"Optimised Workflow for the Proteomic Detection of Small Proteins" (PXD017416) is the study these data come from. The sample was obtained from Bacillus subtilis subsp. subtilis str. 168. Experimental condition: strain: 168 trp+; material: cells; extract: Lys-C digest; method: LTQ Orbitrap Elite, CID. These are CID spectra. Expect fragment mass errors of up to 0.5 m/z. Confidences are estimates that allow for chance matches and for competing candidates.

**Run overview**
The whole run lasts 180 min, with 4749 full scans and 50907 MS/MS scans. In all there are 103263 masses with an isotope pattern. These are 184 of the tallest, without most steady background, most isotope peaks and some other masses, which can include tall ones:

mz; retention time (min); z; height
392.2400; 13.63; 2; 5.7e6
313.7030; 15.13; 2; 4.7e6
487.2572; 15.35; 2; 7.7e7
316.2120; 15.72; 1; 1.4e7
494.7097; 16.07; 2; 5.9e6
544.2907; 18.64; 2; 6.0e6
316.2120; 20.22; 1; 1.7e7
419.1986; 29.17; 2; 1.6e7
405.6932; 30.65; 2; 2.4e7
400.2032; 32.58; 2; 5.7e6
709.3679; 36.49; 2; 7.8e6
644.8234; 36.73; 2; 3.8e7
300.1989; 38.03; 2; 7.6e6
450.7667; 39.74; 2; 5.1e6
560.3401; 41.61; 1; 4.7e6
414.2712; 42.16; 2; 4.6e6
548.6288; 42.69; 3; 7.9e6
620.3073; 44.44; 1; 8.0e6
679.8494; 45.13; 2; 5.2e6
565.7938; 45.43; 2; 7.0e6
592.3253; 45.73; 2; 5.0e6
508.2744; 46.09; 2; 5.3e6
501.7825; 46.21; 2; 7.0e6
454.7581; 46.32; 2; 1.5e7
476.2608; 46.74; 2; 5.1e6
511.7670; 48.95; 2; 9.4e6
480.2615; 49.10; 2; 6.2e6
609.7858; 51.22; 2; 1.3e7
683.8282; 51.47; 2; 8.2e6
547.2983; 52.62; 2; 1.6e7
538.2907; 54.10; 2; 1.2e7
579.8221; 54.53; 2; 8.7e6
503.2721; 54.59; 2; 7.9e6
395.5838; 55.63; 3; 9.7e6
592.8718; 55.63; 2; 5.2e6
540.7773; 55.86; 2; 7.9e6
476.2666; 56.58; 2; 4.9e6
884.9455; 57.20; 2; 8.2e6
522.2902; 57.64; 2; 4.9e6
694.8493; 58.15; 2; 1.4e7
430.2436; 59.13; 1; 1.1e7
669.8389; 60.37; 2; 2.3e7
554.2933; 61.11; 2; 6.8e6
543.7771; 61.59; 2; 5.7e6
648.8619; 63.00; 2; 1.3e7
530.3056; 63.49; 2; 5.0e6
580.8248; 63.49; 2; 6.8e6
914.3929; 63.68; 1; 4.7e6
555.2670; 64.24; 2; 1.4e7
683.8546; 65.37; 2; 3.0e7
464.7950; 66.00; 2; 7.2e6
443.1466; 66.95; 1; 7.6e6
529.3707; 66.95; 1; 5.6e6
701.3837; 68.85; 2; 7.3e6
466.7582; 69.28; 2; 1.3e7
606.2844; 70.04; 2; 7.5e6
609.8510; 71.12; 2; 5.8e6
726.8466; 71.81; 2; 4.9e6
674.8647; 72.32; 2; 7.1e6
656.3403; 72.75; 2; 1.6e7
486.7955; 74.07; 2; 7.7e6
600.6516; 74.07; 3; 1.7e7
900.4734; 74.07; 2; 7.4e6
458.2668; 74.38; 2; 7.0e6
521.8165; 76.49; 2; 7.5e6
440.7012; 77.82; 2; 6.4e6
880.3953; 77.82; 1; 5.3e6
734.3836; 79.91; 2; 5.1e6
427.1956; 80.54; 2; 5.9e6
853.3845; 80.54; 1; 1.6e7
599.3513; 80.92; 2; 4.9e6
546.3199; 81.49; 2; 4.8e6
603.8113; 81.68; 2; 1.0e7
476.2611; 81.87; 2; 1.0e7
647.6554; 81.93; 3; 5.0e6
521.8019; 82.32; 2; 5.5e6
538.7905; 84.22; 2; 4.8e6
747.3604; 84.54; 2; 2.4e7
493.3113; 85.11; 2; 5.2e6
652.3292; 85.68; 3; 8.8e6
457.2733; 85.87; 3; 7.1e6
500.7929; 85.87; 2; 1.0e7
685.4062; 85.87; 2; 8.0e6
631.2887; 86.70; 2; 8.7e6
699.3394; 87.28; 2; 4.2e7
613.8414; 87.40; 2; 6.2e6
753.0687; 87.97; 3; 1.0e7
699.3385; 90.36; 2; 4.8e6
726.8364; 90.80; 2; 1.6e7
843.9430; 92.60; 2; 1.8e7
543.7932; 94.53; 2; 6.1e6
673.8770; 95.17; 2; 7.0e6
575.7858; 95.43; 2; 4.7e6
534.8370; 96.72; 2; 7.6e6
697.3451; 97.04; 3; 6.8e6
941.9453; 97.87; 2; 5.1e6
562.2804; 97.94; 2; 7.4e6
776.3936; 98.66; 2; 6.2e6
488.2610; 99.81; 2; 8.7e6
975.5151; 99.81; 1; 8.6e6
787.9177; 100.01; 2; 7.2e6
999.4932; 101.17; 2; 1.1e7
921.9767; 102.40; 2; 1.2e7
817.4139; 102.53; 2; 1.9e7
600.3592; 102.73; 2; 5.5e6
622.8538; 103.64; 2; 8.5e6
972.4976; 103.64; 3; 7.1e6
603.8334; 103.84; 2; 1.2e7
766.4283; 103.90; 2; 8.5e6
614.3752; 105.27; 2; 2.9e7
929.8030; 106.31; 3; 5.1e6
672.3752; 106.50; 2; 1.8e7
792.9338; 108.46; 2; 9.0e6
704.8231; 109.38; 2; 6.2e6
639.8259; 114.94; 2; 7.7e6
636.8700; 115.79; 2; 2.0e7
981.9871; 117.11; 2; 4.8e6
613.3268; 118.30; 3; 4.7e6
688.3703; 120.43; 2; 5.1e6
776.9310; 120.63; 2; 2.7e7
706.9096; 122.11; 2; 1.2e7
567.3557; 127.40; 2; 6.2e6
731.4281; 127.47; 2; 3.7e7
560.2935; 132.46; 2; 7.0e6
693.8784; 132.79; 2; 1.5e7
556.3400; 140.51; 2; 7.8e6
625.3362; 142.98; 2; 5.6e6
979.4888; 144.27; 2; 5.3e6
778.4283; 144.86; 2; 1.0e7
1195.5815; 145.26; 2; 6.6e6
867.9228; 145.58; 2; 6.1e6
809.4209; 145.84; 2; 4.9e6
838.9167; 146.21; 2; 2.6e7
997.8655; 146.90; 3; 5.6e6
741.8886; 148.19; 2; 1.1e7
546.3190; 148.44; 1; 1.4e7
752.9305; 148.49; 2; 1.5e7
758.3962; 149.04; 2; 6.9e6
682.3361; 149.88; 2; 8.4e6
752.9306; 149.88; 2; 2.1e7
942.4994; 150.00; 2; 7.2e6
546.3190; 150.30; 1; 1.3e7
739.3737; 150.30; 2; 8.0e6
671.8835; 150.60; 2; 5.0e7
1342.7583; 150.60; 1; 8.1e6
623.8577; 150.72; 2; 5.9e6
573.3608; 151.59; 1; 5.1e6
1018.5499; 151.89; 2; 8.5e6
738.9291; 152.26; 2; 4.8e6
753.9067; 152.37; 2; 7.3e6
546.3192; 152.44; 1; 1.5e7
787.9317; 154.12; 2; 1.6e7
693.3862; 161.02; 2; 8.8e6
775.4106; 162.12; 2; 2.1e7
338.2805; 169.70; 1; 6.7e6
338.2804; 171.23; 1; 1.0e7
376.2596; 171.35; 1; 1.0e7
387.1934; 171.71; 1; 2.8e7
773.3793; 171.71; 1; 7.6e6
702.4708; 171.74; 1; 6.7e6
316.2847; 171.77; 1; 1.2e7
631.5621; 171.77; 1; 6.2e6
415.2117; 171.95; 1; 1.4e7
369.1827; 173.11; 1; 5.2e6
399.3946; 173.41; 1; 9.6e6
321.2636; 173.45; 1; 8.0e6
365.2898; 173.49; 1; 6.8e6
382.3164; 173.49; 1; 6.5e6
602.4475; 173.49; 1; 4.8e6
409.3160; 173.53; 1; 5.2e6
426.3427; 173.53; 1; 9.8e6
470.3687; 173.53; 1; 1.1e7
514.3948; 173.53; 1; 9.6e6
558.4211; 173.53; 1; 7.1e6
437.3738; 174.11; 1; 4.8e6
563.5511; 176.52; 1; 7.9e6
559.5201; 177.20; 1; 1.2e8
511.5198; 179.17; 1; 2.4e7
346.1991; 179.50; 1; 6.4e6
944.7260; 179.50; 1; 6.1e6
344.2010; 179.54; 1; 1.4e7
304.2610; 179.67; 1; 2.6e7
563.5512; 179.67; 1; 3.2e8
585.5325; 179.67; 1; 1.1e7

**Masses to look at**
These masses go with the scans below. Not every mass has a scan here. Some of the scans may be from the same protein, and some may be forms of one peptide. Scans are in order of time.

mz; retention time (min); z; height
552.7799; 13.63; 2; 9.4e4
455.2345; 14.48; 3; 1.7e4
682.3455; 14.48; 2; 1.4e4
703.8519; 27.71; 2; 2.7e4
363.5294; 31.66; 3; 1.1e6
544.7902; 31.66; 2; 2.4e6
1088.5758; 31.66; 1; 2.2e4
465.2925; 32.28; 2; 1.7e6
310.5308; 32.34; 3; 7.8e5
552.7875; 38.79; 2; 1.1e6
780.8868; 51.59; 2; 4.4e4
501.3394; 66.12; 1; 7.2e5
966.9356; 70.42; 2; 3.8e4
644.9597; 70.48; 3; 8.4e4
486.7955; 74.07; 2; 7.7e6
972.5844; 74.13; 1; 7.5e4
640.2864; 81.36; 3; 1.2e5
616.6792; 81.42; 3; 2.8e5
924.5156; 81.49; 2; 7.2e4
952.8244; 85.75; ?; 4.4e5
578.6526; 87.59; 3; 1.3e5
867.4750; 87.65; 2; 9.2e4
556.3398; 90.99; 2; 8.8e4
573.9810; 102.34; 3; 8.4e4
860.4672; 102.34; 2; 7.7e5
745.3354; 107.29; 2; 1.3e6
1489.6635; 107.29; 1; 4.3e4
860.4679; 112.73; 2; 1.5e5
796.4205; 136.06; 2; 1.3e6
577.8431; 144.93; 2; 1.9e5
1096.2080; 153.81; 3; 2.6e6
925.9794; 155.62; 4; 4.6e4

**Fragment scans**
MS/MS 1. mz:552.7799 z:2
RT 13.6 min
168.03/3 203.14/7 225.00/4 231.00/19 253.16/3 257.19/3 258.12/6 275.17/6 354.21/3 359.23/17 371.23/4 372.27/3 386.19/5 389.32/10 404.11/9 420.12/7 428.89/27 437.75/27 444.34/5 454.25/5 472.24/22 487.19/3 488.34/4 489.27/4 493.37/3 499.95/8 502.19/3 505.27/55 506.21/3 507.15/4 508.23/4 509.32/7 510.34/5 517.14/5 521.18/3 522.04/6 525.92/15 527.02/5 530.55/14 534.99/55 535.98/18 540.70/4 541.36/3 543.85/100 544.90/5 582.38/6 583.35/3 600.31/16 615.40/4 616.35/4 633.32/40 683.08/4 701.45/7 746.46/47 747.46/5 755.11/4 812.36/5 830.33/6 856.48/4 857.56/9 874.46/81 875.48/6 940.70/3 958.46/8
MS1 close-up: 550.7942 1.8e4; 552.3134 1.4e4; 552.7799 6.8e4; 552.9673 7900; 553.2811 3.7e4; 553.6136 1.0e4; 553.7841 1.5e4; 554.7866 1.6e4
Ions assigned: 275.17 (y_2+) | 404.11 (y_3+) | 505.27 (y_4+) | 253.16 (y_4++) | 633.32 (y_5+) | 746.46 (y_6+) | 874.46 (y_7+) | 437.75 (y_7++) | 231.00 (b_2+) | 359.23 (b_3+) | 472.24 (b_4+) | 600.31 (b_5+) | 701.45 (b_6+) | 830.33 (b_7+) | 958.46 (b_8+) | 257.19 (y_2-H2O+) | 258.12 (y_2-NH3+) | 386.19 (y_3-H2O+) | 487.19 (y_4-H2O+) | 615.40 (y_5-H2O+) | 616.35 (y_5-NH3+) | 856.48 (y_7-H2O+) | 428.89 (y_7-H2O++) | 454.25 (b_4-H2O+) | 582.38 (b_5-H2O+) | 812.36 (b_7-H2O+) | 203.14 (a_2+) | 543.85 (precursor-H2O++) | 506.21 (y_4+ isotope) | 747.46 (y_6+ isotope) | 875.48 (y_7+ isotope)
Best match: TEQLQTEQK (99%)

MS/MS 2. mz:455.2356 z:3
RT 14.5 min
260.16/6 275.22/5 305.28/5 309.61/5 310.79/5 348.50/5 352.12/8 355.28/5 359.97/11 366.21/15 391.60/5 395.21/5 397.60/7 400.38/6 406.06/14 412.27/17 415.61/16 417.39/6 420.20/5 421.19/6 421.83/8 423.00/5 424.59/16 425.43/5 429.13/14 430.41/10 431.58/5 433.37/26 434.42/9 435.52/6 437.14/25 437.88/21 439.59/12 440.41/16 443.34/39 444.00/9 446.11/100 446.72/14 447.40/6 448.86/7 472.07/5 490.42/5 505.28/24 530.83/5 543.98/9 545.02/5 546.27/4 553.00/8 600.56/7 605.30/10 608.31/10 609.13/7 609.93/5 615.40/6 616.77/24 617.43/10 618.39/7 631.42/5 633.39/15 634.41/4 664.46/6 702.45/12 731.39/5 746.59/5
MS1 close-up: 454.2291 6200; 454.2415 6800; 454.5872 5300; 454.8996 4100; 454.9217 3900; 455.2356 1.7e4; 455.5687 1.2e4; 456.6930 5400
Compared with scan 1, this peptide measures about 259.14 Da heavier. Shared peaks include scan 1's y_2+, y_4+, y_5+ and y_7++. Shifted by that mass: scan 1's b_4+ to 731.39 (b_6+ here).
Ions assigned: 275.22 (y_2+) | 505.28 (y_4+) | 633.39 (y_5+) | 437.88 (y_7++) | 553.00 (y_9++) | 616.77 (y_10++) | 260.16 (b_2+) | 731.39 (b_6+) | 366.21 (b_6++) | 430.41 (b_7++) | 634.41 (y_5+ isotope)
Best match: MKTEQLQTEQK (99%)

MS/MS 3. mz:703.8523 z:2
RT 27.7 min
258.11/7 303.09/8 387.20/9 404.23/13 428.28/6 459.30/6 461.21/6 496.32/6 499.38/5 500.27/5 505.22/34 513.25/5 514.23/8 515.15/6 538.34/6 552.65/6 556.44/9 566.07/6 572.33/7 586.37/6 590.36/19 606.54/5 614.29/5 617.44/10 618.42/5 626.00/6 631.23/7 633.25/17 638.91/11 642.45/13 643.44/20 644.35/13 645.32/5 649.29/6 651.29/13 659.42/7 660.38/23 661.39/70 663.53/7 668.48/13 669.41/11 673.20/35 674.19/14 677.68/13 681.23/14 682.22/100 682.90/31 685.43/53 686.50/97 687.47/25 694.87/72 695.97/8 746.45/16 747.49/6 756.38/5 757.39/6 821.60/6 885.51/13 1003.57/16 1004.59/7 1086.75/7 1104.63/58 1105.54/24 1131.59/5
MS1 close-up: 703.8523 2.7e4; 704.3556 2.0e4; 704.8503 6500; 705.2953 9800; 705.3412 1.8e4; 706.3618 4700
Against scan 1, this peptide measures about 302.14 Da heavier. Shared peaks include scan 1's y_4+ and y_6+. Moved by the same mass: that scan's b_3+ to 661.39 (b_5+ here).
Ions assigned: 505.22 (y_4+) | 746.45 (y_6+) | 1104.63 (y_9+) | 303.09 (b_2+) | 661.39 (b_5+) | 258.11 (y_2-NH3+) | 756.38 (b_6-H2O+) | 757.39 (b_6-NH3+) | 885.51 (b_7-NH3+) | 387.20 (b_3-NH3+ or y_3-NH3+) | 404.23 (y_3+ or b_3+) | 633.25 (y_5+ or a_5+) | 1003.57 (y_8+ or b_8+) | 694.87 (precursor-H2O++) | 747.49 (y_6+ isotope) | 1105.54 (y_9+ isotope)
Best match: MK[+43.0058]TEQLQTEQK (65%); else [+43.0058]-MKTEQLQTEQK (20%)
Positional isomers that this scan does not fully resolve.

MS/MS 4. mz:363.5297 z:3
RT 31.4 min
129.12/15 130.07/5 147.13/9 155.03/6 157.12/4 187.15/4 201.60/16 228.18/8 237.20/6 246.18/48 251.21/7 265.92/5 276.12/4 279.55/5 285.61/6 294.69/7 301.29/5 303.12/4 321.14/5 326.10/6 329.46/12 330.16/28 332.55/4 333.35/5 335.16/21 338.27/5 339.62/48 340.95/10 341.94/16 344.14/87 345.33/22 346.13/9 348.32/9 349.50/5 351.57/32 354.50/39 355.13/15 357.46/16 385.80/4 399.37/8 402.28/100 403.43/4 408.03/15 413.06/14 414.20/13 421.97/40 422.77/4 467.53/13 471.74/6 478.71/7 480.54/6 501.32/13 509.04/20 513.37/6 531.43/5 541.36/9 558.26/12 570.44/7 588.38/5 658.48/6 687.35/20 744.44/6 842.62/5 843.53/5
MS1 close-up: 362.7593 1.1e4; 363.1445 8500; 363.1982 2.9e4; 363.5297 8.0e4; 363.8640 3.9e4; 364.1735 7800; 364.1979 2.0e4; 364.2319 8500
Ions assigned: 147.13 (y_1+) | 246.18 (y_2+) | 402.28 (y_4+) | 201.60 (y_4++) | 531.43 (y_5+) | 588.38 (y_6+) | 294.69 (y_6++) | 338.27 (y_7++) | 501.32 (b_4+) | 251.21 (b_4++) | 558.26 (b_5+) | 687.35 (b_6+) | 344.14 (b_6++) | 744.44 (b_7+) | 421.97 (b_8++) | 471.74 (b_9++) | 129.12 (y_1-H2O+) | 228.18 (y_2-H2O+) | 335.16 (b_6-H2O++) | 403.43 (y_4+ isotope)
Best match: YHLSGEGVVK (99%)

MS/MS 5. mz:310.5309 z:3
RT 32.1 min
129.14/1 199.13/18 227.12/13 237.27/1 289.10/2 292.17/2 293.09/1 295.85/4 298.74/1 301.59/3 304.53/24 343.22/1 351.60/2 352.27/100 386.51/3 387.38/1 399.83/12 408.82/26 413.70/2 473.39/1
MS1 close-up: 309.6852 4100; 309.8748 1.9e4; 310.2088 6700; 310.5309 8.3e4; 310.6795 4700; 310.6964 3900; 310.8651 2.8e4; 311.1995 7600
Ions assigned: 301.59 (y_5++) | 352.27 (y_6++) | 408.82 (y_7++) | 227.12 (b_2+) | 399.83 (y_7-H2O++) | 199.13 (a_2+) | 304.53 (precursor-H2O+++)
Best match: LLTERLGK (99%)

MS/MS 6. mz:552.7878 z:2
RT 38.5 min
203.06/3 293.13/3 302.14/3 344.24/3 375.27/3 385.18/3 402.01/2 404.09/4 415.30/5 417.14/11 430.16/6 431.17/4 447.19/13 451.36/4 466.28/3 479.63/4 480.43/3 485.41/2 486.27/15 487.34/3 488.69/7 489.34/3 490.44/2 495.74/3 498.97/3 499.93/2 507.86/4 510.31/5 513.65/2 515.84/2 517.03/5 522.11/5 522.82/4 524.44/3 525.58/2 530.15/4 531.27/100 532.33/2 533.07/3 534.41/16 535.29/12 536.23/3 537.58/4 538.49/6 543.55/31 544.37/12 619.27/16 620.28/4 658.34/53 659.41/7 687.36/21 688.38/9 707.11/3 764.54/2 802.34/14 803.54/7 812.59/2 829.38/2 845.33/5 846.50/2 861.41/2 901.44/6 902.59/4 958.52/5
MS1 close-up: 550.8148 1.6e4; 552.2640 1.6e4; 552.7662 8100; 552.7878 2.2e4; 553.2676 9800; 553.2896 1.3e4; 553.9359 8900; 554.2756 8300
Ions assigned: 375.27 (y_3+) | 658.34 (y_6+) | 829.38 (y_7+) | 447.19 (b_4+) | 486.27 (y_4-H2O+) | 543.55 (precursor-H2O++) | 659.41 (y_6+ isotope)
Best match: AGFK[+43.0058]PGEEVK (90%)

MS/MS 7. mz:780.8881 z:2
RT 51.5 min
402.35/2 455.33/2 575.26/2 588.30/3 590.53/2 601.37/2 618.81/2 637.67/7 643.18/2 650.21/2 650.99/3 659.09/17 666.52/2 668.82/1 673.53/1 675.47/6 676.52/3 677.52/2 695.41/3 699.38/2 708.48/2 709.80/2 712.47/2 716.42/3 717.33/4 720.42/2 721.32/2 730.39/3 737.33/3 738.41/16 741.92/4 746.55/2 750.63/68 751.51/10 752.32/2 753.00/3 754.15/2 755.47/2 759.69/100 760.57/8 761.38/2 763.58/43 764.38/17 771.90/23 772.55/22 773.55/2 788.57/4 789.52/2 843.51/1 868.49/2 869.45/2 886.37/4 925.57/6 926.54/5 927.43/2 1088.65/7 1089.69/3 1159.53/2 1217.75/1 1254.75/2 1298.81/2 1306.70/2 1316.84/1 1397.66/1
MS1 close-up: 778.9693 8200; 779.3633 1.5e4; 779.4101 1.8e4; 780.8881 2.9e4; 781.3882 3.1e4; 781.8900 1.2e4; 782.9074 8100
Ions assigned: 402.35 (y_4+) | 588.30 (y_6+) | 675.47 (y_7+) | 788.57 (y_8+) | 925.57 (y_9+) | 1088.65 (y_10+) | 659.09 (y_12++) | 716.42 (y_13++) | 886.37 (b_7+) | 771.90 (precursor-H2O++) | 676.52 (y_7+ isotope) | 789.52 (y_8+ isotope) | 1089.69 (y_10+ isotope)
Best match: EDGK[+43.0058]YHLSGEGVVK (80%); else [+43.0058]-EDGKYHLSGEGVVK (5%)
Positional isomers that this scan does not fully resolve.

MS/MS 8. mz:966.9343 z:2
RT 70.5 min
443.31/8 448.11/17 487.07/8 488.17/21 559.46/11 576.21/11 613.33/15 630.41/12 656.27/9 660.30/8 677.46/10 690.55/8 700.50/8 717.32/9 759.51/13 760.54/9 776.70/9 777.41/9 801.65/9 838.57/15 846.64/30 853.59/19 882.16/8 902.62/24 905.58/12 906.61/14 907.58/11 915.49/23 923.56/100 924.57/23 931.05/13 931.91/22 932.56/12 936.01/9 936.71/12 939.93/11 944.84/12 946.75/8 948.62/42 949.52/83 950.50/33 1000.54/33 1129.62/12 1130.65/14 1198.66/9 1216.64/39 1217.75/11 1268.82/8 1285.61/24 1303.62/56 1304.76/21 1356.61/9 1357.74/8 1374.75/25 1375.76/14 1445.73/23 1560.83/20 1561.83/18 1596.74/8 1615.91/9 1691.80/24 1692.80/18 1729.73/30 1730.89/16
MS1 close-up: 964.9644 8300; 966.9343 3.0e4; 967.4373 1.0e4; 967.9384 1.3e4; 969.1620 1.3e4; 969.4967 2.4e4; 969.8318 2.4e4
Ions assigned: 448.11 (y_4+) | 576.21 (y_5+) | 690.55 (y_6+) | 853.59 (y_7+) | 1000.54 (y_8+) | 1129.62 (y_9+) | 1216.64 (y_10+) | 1303.62 (y_11+) | 1374.75 (y_12+) | 1445.73 (y_13+) | 1560.83 (y_14+) | 1691.80 (y_15+) | 846.64 (y_15++) | 882.16 (y_16++) | 488.17 (b_4+) | 559.46 (b_5+) | 630.41 (b_6+) | 717.32 (b_7+) | 1729.73 (b_15+) | 1198.66 (y_10-H2O+) | 1285.61 (y_11-H2O+) | 1356.61 (y_12-H2O+) | 700.50 (b_7-NH3+) | 915.49 (b_9-H2O+) | 1596.74 (b_14-H2O+) | 1217.75 (y_10+ isotope) | 1304.76 (y_11+ isotope) | 1375.76 (y_12+ isotope) | 1561.83 (y_14+ isotope) | 1692.80 (y_15+ isotope) | 1730.89 (b_15+ isotope)
Best match: [+57.0215]-LAMDAASSEFYNKEDGK (85%)

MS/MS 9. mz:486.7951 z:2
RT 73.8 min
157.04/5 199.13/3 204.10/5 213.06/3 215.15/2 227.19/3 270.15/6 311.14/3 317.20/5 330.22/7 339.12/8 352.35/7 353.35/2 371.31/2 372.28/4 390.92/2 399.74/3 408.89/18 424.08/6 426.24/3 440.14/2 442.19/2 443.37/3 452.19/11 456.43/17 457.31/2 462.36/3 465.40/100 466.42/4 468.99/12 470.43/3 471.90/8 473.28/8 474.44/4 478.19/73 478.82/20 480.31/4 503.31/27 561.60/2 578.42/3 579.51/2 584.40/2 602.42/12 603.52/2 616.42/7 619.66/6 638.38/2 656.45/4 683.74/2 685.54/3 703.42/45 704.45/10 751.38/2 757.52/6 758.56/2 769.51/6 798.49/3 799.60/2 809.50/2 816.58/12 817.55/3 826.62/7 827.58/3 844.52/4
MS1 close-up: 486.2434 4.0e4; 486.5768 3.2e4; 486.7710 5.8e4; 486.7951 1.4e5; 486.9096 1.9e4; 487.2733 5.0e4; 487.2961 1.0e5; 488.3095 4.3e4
Ions assigned: 204.10 (y_2+) | 317.20 (y_3+) | 473.28 (y_4+) | 602.42 (y_5+) | 703.42 (y_6+) | 816.58 (y_7+) | 408.89 (y_7++) | 157.04 (b_1+) | 270.15 (b_2+) | 371.31 (b_3+) | 656.45 (b_5+) | 769.51 (b_6+) | 826.62 (b_7+) | 584.40 (y_5-H2O+) | 638.38 (b_5-H2O+) | 751.38 (b_6-H2O+) | 809.50 (b_7-NH3+) | 478.19 (precursor-H2O++) | 603.52 (y_5+ isotope) | 704.45 (y_6+ isotope) | 817.55 (y_7+ isotope) | 827.58 (b_7+ isotope)
Best match: [+43.0058]-LLTERLGK (90%)

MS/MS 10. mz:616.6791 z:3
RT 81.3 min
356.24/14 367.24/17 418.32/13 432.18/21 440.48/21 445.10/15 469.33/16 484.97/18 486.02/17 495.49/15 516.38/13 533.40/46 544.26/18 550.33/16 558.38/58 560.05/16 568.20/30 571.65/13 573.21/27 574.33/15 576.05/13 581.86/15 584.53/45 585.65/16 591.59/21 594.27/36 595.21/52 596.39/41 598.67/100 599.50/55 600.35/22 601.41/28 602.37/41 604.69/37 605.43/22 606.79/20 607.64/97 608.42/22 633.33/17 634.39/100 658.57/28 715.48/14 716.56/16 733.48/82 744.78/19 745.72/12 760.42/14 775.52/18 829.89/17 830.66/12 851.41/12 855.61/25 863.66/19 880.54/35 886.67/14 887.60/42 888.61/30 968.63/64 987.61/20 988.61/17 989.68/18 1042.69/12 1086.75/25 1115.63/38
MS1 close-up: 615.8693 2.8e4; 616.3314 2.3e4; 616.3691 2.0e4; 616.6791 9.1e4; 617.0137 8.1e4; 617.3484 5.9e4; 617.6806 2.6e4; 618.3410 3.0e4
Ions assigned: 533.40 (y_4+) | 634.39 (y_5+) | 733.48 (y_6+) | 367.24 (y_6++) | 880.54 (y_7+) | 356.24 (b_3+) | 469.33 (b_4+) | 855.61 (b_8+) | 968.63 (b_9+) | 484.97 (b_9++) | 1115.63 (b_10+) | 558.38 (b_10++) | 658.57 (b_12++) | 715.48 (b_13++ or y_6-H2O+)
Best match: KVQLVGDDLFVTNTK[+43.0058]K (90%)

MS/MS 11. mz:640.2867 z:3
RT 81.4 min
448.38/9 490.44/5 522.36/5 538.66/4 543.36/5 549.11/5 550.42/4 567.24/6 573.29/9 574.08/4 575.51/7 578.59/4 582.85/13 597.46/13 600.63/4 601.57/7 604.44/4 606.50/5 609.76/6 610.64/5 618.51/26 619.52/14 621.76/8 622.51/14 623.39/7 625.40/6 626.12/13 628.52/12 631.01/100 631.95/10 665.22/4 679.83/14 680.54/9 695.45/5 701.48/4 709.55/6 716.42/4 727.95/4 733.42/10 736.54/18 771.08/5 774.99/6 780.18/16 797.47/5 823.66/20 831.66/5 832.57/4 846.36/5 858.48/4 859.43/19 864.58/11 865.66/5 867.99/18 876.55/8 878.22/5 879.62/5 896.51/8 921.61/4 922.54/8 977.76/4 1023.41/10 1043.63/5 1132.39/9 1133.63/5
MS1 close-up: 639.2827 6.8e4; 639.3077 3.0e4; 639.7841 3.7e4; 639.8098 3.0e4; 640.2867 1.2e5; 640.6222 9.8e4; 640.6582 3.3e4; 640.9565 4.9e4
Ions assigned: 448.38 (y_4+) | 733.42 (y_6+) | 896.51 (y_7+) | 1043.63 (y_8+) | 522.36 (y_8++) | 709.55 (y_12++) | 867.99 (y_15++) | 573.29 (b_6+) | 876.55 (b_9+) | 1023.41 (b_10+) | 716.42 (y_6-NH3+)
Best match: LAMDAASSEFYNK[+43.0058]EDGK (85%)

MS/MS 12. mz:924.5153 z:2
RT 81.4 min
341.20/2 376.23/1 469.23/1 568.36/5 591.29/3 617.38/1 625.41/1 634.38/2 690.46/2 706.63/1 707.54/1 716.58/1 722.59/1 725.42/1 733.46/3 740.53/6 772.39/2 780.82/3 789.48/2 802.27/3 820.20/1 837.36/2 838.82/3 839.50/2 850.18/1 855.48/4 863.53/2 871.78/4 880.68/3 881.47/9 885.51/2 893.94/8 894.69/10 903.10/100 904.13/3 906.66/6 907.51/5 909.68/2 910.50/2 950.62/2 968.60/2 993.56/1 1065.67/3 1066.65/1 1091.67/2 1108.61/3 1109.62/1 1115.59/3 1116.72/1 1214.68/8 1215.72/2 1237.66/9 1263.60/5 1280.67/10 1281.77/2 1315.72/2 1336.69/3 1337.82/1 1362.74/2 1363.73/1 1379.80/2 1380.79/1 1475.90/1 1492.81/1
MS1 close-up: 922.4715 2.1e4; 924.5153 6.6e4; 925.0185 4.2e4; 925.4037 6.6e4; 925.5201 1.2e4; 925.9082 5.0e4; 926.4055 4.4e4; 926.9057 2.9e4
Same neutral mass as scan 10, in a different charge state and at about the same time. The peaks in common include scan 10's b_8+, b_9+, b_10+, y_5+, y_6+ and y_7+.
Ions assigned: 634.38 (y_5+) | 733.46 (y_6+) | 880.68 (y_7+) | 1108.61 (y_9+) | 1280.67 (y_11+) | 1379.80 (y_12+) | 568.36 (b_5+) | 740.53 (b_7+) | 855.48 (b_8+) | 968.60 (b_9+) | 1115.59 (b_10+) | 1214.68 (b_11+) | 1315.72 (b_12+) | 1263.60 (y_11-NH3+) | 950.62 (b_9-H2O+) | 1109.62 (y_9+ isotope) | 1116.72 (b_10+ isotope) | 1215.72 (b_11+ isotope) | 1281.77 (y_11+ isotope) | 1380.79 (y_12+ isotope)
Best match: KVQLVGDDLFVTNTK[+43.0058]K (85%)

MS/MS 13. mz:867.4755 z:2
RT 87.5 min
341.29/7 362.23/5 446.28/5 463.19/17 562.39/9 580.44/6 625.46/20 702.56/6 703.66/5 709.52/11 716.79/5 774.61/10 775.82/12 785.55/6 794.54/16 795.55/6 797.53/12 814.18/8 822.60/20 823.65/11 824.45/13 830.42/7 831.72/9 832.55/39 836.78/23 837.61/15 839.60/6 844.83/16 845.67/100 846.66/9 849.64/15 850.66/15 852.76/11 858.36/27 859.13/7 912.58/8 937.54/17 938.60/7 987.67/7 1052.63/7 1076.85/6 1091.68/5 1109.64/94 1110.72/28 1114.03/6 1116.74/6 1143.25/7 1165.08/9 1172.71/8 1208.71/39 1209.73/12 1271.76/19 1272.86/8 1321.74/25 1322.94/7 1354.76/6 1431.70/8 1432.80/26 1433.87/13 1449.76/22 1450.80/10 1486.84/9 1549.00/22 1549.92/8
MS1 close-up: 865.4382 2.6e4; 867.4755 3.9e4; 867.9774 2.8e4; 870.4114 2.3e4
Ions assigned: 362.23 (y_3+) | 463.19 (y_4+) | 562.39 (y_5+) | 709.52 (y_6+) | 822.60 (y_7+) | 937.54 (y_8+) | 1052.63 (y_9+) | 1109.64 (y_10+) | 1208.71 (y_11+) | 1321.74 (y_12+) | 1449.76 (y_13+) | 1549.00 (y_14+) | 625.46 (b_5+) | 797.53 (b_7+) | 912.58 (b_8+) | 1172.71 (b_10+) | 1271.76 (b_11+) | 1486.84 (b_13+) | 794.54 (b_14++) | 446.28 (y_4-NH3+) | 1091.68 (y_10-H2O+) | 1431.70 (y_13-H2O+) | 1432.80 (y_13-NH3+) | 1354.76 (b_12-H2O+) | 858.36 (precursor-H2O++) | 823.65 (y_7+ isotope) | 938.60 (y_8+ isotope) | 1110.72 (y_10+ isotope) | 1209.73 (y_11+ isotope) | 1272.86 (b_11+ isotope) | 1433.87 (y_13-NH3+ isotope) | 1450.80 (y_13+ isotope) | 1549.92 (y_14+ isotope)
Best match: [+57.0215]-KVQLVGDDLFVTNTK (85%)

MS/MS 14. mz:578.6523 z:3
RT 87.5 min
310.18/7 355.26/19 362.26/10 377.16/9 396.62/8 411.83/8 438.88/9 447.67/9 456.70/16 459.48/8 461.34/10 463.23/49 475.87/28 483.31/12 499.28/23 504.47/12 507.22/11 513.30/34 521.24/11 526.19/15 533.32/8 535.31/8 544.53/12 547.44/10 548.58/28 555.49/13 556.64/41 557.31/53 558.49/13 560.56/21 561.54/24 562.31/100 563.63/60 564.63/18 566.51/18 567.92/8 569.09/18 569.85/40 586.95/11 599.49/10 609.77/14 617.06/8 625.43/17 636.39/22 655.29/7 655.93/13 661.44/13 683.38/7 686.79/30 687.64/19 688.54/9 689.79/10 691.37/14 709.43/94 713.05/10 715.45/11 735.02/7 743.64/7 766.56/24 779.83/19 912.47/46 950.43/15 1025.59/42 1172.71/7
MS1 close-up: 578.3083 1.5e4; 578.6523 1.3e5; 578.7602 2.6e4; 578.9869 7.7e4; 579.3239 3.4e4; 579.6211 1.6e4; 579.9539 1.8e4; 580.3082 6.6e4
Ions assigned: 362.26 (y_3+) | 463.23 (y_4+) | 562.31 (y_5+) | 709.43 (y_6+) | 355.26 (y_6++) | 411.83 (y_7++) | 555.49 (y_10++) | 661.44 (y_12++) | 625.43 (b_5+) | 912.47 (b_8+) | 456.70 (b_8++) | 1025.59 (b_9+) | 513.30 (b_9++) | 1172.71 (b_10+) | 586.95 (b_10++) | 636.39 (b_11++) | 686.79 (b_12++) | 691.37 (y_6-H2O+) | 504.47 (b_9-H2O++) | 735.02 (b_13-H2O++)
Best match: [+57.0215]-KVQLVGDDLFVTNTK (45%); else K[+57.0215]VQLVGDDLFVTNTK (5%)
Positional isomers that this scan does not fully resolve.

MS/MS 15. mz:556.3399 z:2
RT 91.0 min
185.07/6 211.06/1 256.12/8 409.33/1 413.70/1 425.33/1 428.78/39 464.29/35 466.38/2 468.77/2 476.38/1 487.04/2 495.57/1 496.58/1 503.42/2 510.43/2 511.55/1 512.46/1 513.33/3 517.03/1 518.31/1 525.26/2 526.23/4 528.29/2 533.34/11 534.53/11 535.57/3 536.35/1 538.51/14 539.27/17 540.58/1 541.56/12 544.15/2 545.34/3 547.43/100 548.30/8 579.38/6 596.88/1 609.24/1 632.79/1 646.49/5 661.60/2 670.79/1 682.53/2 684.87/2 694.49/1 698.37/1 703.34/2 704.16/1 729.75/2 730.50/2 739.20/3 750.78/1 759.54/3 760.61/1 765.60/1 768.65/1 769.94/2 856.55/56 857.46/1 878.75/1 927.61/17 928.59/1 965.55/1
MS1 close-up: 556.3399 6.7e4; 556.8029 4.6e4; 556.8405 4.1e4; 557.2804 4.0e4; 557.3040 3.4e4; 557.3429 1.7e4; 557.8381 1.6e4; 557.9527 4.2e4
Ions assigned: 533.34 (y_5+) | 646.49 (y_6+) | 759.54 (y_7+) | 856.55 (y_8+) | 428.78 (y_8++) | 927.61 (y_9+) | 464.29 (y_9++) | 185.07 (b_2+) | 256.12 (b_3+) | 579.38 (b_6+) | 547.43 (precursor-H2O++) | 760.61 (y_7+ isotope) | 857.46 (y_8+ isotope) | 928.59 (y_9+ isotope)
Best match: ALAPILGEISK (99%)

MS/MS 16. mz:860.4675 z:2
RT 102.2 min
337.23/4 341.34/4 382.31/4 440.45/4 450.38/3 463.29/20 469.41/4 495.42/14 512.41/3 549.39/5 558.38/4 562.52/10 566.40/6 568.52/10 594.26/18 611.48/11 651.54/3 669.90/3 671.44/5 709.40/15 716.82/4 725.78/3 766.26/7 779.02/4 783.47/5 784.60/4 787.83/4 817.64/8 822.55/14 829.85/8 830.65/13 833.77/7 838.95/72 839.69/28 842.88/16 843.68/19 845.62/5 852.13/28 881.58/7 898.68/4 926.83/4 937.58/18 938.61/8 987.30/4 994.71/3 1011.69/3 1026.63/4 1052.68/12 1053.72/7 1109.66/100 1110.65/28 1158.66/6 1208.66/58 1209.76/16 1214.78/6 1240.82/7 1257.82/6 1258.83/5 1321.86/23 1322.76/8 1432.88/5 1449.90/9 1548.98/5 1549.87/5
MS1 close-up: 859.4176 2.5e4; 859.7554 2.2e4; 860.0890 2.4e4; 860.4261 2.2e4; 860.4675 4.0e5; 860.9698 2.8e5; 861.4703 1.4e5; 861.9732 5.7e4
Compared with scan 13, the neutral mass is about 14.02 Da lighter. Shared peaks include scan 13's y_7+, y_8+, y_9+, y_10+, y_11+, y_12+, y_13+ and y_14+. Moved by the same mass: scan 13's b_5+ to 611.48, b_7+ to 783.47, b_8+ to 898.68, b_10+ to 1158.66, b_11+ to 1257.82.
Ions assigned: 463.29 (y_4+) | 562.52 (y_5+) | 709.40 (y_6+) | 822.55 (y_7+) | 937.58 (y_8+) | 469.41 (y_8++) | 1052.68 (y_9+) | 1109.66 (y_10+) | 1208.66 (y_11+) | 1321.86 (y_12+) | 1449.90 (y_13+) | 1548.98 (y_14+) | 512.41 (b_4+) | 611.48 (b_5+) | 783.47 (b_7+) | 898.68 (b_8+) | 1011.69 (b_9+) | 1158.66 (b_10+) | 1257.82 (b_11+) | 1432.88 (y_13-NH3+) | 382.31 (b_3-NH3+) | 495.42 (b_4-NH3+) | 651.54 (b_6-NH3+) | 881.58 (b_8-NH3+) | 994.71 (b_9-NH3+) | 1240.82 (b_11-NH3+) | 938.61 (y_8+ isotope) | 1053.72 (y_9+ isotope) | 1110.65 (y_10+ isotope) | 1209.76 (y_11+ isotope) | 1258.83 (b_11+ isotope) | 1322.76 (y_12+ isotope) | 1549.87 (y_14+ isotope)
Best match: [+43.0058]-KVQLVGDDLFVTNTK (80%); else K[+43.0058]VQLVGDDLFVTNTK (10%)
Positional isomers that this scan does not fully resolve.

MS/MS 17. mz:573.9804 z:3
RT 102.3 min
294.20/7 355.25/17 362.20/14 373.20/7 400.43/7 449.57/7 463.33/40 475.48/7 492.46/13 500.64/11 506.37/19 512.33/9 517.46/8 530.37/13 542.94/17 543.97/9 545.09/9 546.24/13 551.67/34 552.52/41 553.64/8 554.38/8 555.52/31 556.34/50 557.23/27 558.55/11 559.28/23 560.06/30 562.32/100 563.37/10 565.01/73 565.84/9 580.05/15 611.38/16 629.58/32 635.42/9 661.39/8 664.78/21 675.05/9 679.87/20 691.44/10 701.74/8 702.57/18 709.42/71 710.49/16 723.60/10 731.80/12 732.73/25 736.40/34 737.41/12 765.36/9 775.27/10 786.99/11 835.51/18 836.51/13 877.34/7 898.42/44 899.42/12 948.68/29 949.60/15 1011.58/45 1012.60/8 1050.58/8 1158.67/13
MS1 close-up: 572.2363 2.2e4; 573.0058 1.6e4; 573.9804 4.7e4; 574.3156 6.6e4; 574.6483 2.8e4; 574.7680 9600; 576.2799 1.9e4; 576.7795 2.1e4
Against scan 13, this peptide measures about 14.02 Da lighter. Shared peaks include that scan's y_3+, y_4+, y_5+ and y_6+. Shifted by that mass: scan 13's b_5+ to 611.38, b_8+ to 898.42, b_10+ to 1158.67.
Ions assigned: 362.20 (y_3+) | 463.33 (y_4+) | 562.32 (y_5+) | 709.42 (y_6+) | 355.25 (y_6++) | 555.52 (y_10++) | 661.39 (y_12++) | 775.27 (y_14++) | 512.33 (b_4+) | 611.38 (b_5+) | 898.42 (b_8+) | 449.57 (b_8++) | 1011.58 (b_9+) | 506.37 (b_9++) | 1158.67 (b_10+) | 580.05 (b_10++) | 629.58 (b_11++) | 679.87 (b_12++) | 691.44 (y_6-H2O+) | 563.37 (y_5+ isotope) | 710.49 (y_6+ isotope) | 899.42 (b_8+ isotope) | 1012.60 (b_9+ isotope)
Best match: [+43.0058]-KVQLVGDDLFVTNTK (55%); else K[+43.0058]VQLVGDDLFVTNTK (20%)
Positional isomers that this scan does not fully resolve.

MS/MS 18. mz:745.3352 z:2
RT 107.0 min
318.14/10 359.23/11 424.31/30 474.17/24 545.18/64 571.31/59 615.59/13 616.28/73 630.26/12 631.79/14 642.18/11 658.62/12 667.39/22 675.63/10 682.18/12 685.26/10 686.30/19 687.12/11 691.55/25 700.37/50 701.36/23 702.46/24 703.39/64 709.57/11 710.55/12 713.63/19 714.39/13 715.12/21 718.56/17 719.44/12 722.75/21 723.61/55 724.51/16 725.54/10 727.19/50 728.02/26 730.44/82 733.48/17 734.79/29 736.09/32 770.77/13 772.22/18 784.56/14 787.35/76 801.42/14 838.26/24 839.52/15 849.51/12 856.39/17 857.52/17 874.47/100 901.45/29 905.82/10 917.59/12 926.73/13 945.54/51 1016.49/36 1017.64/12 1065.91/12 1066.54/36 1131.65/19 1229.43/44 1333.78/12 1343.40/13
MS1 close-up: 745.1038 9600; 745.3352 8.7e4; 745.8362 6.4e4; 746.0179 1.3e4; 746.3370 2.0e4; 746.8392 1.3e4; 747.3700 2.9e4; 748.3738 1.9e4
Ions assigned: 424.31 (y_3+) | 571.31 (y_4+) | 700.37 (y_5+) | 787.35 (y_6+) | 874.47 (y_7+) | 945.54 (y_8+) | 1016.49 (y_9+) | 1131.65 (y_10+) | 631.79 (y_11++) | 1333.78 (y_12+) | 667.39 (y_12++) | 359.23 (b_3+) | 474.17 (b_4+) | 545.18 (b_5+) | 616.28 (b_6+) | 703.39 (b_7+) | 1066.54 (b_10+) | 1229.43 (b_11+) | 1343.40 (b_12+) | 856.39 (y_7-H2O+) | 685.26 (b_7-H2O+) | 772.22 (b_8-H2O+) | 901.45 (b_9-H2O+) | 736.09 (precursor-H2O++) | 701.36 (y_5+ isotope) | 1017.64 (y_9+ isotope)
Best match: [+43.0058]-LAMDAASSEFYNK (90%)

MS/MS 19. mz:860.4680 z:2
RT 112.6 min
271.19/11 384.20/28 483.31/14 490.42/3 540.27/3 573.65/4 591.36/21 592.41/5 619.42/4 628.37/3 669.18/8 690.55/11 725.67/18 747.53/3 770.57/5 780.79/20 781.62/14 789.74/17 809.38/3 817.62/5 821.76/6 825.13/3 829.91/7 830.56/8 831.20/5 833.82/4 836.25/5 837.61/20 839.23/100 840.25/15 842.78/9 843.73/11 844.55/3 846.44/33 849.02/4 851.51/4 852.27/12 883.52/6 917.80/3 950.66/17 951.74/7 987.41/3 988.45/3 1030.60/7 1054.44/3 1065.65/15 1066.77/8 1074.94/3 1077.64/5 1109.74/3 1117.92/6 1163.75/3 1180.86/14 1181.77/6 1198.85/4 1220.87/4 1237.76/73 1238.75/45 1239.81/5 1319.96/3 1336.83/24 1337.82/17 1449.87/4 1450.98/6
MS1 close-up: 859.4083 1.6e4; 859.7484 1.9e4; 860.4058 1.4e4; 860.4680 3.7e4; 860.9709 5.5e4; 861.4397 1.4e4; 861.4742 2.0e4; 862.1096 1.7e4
Ions assigned: 490.42 (y_4+) | 591.36 (y_5+) | 690.55 (y_6+) | 837.61 (y_7+) | 950.66 (y_8+) | 1065.65 (y_9+) | 1180.86 (y_10+) | 1237.76 (y_11+) | 619.42 (y_11++) | 1336.83 (y_12+) | 669.18 (y_12++) | 1449.87 (y_13+) | 725.67 (y_13++) | 789.74 (y_14++) | 271.19 (b_2+) | 384.20 (b_3+) | 483.31 (b_4+) | 540.27 (b_5+) | 770.57 (b_7+) | 883.52 (b_8+) | 1030.60 (b_9+) | 1163.75 (y_10-NH3+) | 851.51 (precursor-H2O++) | 592.41 (y_5+ isotope) | 951.74 (y_8+ isotope) | 1066.77 (y_9+ isotope) | 1181.77 (y_10+ isotope) | 1238.75 (y_11+ isotope) | 1337.82 (y_12+ isotope)
Best match: [+43.0058]-VQLVGDDLFVTNTKK (90%)

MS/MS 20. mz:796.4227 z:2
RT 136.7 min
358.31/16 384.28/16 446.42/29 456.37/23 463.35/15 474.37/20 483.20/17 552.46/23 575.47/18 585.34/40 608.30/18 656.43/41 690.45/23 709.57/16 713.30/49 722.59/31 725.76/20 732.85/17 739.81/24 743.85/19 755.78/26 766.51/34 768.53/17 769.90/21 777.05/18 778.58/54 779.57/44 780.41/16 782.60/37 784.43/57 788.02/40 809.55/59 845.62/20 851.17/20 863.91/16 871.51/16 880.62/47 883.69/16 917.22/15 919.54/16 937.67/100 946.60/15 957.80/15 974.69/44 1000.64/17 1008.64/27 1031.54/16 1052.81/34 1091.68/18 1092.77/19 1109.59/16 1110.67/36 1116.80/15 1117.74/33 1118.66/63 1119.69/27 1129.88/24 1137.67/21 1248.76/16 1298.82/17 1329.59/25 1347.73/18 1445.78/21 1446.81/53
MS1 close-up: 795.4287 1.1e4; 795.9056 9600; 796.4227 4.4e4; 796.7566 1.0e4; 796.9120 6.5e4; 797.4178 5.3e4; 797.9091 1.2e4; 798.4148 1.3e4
Relative to scan 19, this peptide measures about 128.09 Da lighter. Shared peaks include scan 19's b_3+ and b_4+. Moved by the same mass: that scan's y_5+ to 463.35 (y_4+ here), y_7+ to 709.57 (y_6+ here), y_9+ to 937.67 (y_8+ here), y_10+ to 1052.81 (y_9+ here), y_11+ to 1109.59 (y_10+ here).
Ions assigned: 463.35 (y_4+) | 709.57 (y_6+) | 937.67 (y_8+) | 1052.81 (y_9+) | 1109.59 (y_10+) | 384.28 (b_3+) | 483.20 (b_4+) | 1445.78 (b_13+) | 919.54 (y_8-H2O+)
Best match: [+43.0058]-VQLVGDDLFVTNTK (85%)

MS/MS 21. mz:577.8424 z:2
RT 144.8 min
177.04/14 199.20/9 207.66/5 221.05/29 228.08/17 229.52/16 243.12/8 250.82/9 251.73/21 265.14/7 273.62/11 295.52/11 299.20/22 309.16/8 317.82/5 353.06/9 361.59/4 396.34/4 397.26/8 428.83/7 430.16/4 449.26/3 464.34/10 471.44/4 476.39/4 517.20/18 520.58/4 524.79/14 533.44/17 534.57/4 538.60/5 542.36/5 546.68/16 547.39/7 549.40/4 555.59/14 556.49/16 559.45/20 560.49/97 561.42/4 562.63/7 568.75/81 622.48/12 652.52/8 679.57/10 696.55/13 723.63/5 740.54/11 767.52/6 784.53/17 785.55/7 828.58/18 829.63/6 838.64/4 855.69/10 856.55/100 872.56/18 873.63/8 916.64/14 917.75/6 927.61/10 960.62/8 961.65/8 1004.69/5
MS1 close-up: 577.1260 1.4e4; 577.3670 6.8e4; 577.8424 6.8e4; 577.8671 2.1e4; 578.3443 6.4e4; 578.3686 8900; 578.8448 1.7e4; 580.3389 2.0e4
Against scan 15, the neutral mass is about 43.01 Da heavier. Recurring here: scan 15's y_5+, y_8+, y_8++, y_9+ and y_9++. Moved by the same mass: that scan's b_2+ to 228.08, b_3+ to 299.20, b_6+ to 622.48.
Ions assigned: 476.39 (y_4+) | 533.44 (y_5+) | 856.55 (y_8+) | 428.83 (y_8++) | 927.61 (y_9+) | 464.34 (y_9++) | 228.08 (b_2+) | 299.20 (b_3+) | 396.34 (b_4+) | 622.48 (b_6+) | 679.57 (b_7+) | 838.64 (y_8-H2O+) | 568.75 (precursor-H2O++) | 534.57 (y_5+ isotope)
Best match: [+43.0058]-ALAPILGEISK (85%)

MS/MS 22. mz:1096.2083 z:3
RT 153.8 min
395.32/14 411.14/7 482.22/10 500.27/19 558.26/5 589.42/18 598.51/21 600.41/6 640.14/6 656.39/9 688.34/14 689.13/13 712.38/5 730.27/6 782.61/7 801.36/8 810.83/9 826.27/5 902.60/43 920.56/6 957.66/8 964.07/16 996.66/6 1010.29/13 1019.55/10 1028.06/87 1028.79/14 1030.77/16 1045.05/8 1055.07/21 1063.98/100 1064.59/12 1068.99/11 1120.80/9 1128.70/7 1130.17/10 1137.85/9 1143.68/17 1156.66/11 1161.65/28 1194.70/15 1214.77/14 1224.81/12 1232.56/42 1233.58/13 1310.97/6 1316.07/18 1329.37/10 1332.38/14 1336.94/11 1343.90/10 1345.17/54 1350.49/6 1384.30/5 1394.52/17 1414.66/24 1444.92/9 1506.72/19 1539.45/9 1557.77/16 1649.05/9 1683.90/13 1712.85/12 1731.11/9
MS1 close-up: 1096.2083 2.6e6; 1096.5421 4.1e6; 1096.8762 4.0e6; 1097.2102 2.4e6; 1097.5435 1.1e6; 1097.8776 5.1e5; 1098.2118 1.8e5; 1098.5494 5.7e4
Ions assigned: 589.42 (y_5+) | 688.34 (y_6+) | 902.60 (y_8+) | 1030.77 (y_9+) | 1143.68 (y_10+) | 1214.77 (y_11+) | 1343.90 (y_12+) | 1028.06 (y_19++) | 1063.98 (y_20++) | 1316.07 (y_25++) | 1394.52 (y_27++) | 500.27 (b_5+) | 656.39 (b_7+) | 957.66 (b_10+) | 1161.65 (b_12+) | 1232.56 (b_13+) | 1414.66 (b_28++) | 1506.72 (b_30++) | 1156.66 (y_22-H2O++) | 411.14 (b_4-H2O+) | 482.22 (b_5-H2O+) | 1233.58 (b_13+ isotope)
Best match: [+43.0058]-GLNTAVGDEGGFAPNLGSNEEALQTIVEAIEK (35%)

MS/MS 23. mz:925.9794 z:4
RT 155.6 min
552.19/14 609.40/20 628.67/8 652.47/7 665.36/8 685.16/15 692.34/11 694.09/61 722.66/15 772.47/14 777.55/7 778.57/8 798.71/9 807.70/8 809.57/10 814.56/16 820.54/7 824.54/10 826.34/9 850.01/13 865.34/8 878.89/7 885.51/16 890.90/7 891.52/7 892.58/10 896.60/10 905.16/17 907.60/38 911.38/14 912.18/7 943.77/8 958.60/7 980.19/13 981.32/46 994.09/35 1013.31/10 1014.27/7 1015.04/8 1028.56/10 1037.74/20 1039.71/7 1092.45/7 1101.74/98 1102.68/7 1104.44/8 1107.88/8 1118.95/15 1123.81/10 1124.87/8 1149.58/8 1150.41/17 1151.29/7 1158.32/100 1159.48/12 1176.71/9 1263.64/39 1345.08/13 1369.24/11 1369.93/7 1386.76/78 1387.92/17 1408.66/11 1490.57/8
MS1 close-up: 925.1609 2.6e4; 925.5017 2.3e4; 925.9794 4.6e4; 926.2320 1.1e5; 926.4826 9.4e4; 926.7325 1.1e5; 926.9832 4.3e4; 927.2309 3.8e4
Ions assigned: 552.19 (y_5+) | 609.40 (y_6+) | 885.51 (y_8+) | 1176.71 (y_10+) | 1386.76 (y_12+) | 694.09 (y_12++) | 809.57 (b_9+) | 896.60 (b_10+) | 665.36 (b_14++) | 850.01 (b_18++) | 907.60 (b_19++) | 981.32 (b_20++) | 1101.74 (b_22++) | 1158.32 (b_23++) | 1263.64 (b_25++) | 1345.08 (b_26++) | 1408.66 (b_27++) | 1490.57 (b_28++) | 814.56 (b_17++ or y_14++) | 1028.56 (b_21-H2O++ or y_18-H2O++) | 1037.74 (y_18++ or b_21++) | 1387.92 (y_12+ isotope)
Best match: LGANAILGVSMAC[+57.0215]ARAAADFLQIPLYQYLGGFNSK (99%)

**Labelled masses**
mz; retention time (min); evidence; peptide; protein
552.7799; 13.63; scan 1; TEQLQTEQK; rbsC
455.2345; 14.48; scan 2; MKTEQLQTEQK; rbsC
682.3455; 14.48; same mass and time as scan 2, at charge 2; MKTEQLQTEQK; rbsC
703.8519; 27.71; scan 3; MK[+43.0058]TEQLQTEQK (site uncertain); rbsC
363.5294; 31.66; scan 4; YHLSGEGVVK; eno
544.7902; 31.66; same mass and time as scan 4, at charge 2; YHLSGEGVVK; eno
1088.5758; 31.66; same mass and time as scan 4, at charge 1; YHLSGEGVVK; eno
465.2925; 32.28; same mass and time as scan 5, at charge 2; LLTERLGK; eno
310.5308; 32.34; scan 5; LLTERLGK; eno
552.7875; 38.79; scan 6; AGFK[+43.0058]PGEEVK; eno
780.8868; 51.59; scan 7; EDGK[+43.0058]YHLSGEGVVK (site uncertain); eno
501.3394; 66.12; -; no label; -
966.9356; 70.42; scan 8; [+57.0215]-LAMDAASSEFYNKEDGK; eno
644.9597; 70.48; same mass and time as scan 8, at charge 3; [+57.0215]-LAMDAASSEFYNKEDGK; eno
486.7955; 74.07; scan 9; [+43.0058]-LLTERLGK; eno
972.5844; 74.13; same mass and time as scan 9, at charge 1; [+43.0058]-LLTERLGK; eno
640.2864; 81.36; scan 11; LAMDAASSEFYNK[+43.0058]EDGK; eno
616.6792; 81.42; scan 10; KVQLVGDDLFVTNTK[+43.0058]K; eno
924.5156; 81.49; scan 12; KVQLVGDDLFVTNTK[+43.0058]K; eno
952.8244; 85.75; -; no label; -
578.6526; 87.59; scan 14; [+57.0215]-KVQLVGDDLFVTNTK (only a guess); eno, if the peptide is right
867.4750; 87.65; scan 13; [+57.0215]-KVQLVGDDLFVTNTK; eno
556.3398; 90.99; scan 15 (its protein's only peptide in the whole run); ALAPILGEISK; yvaP (rests on one peptide)
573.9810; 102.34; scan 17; [+43.0058]-KVQLVGDDLFVTNTK (uncertain); eno, if the peptide is right
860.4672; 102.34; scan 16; [+43.0058]-KVQLVGDDLFVTNTK (site uncertain); eno
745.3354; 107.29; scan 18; [+43.0058]-LAMDAASSEFYNK; eno
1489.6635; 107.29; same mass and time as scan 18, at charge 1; [+43.0058]-LAMDAASSEFYNK; eno
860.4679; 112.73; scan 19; [+43.0058]-VQLVGDDLFVTNTKK; eno
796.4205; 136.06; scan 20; [+43.0058]-VQLVGDDLFVTNTK; eno
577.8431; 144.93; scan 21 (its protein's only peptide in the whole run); [+43.0058]-ALAPILGEISK; yvaP (rests on one peptide)
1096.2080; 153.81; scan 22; [+43.0058]-GLNTAVGDEGGFAPNLGSNEEALQTIVEAIEK (only a guess); eno, if the peptide is right
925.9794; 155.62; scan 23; LGANAILGVSMAC[+57.0215]ARAAADFLQIPLYQYLGGFNSK; eno

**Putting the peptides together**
- Scans 1, 2 and 3: 2 peptides of Ribose import permease protein RbsC (rbsC, P36948). These scans cover residues 1-11 of its 322 residues.
- Scans 4, 5, 6, 7, 8, 9, 10, 11, 12, 13, 16, 18, 19, 20 and 23: 11 peptides of Enolase (eno, P37869). These scans cover residues 106-140, 229-265 and 300-323 of its 430 residues. Scans 14, 17 and 22 may belong here too.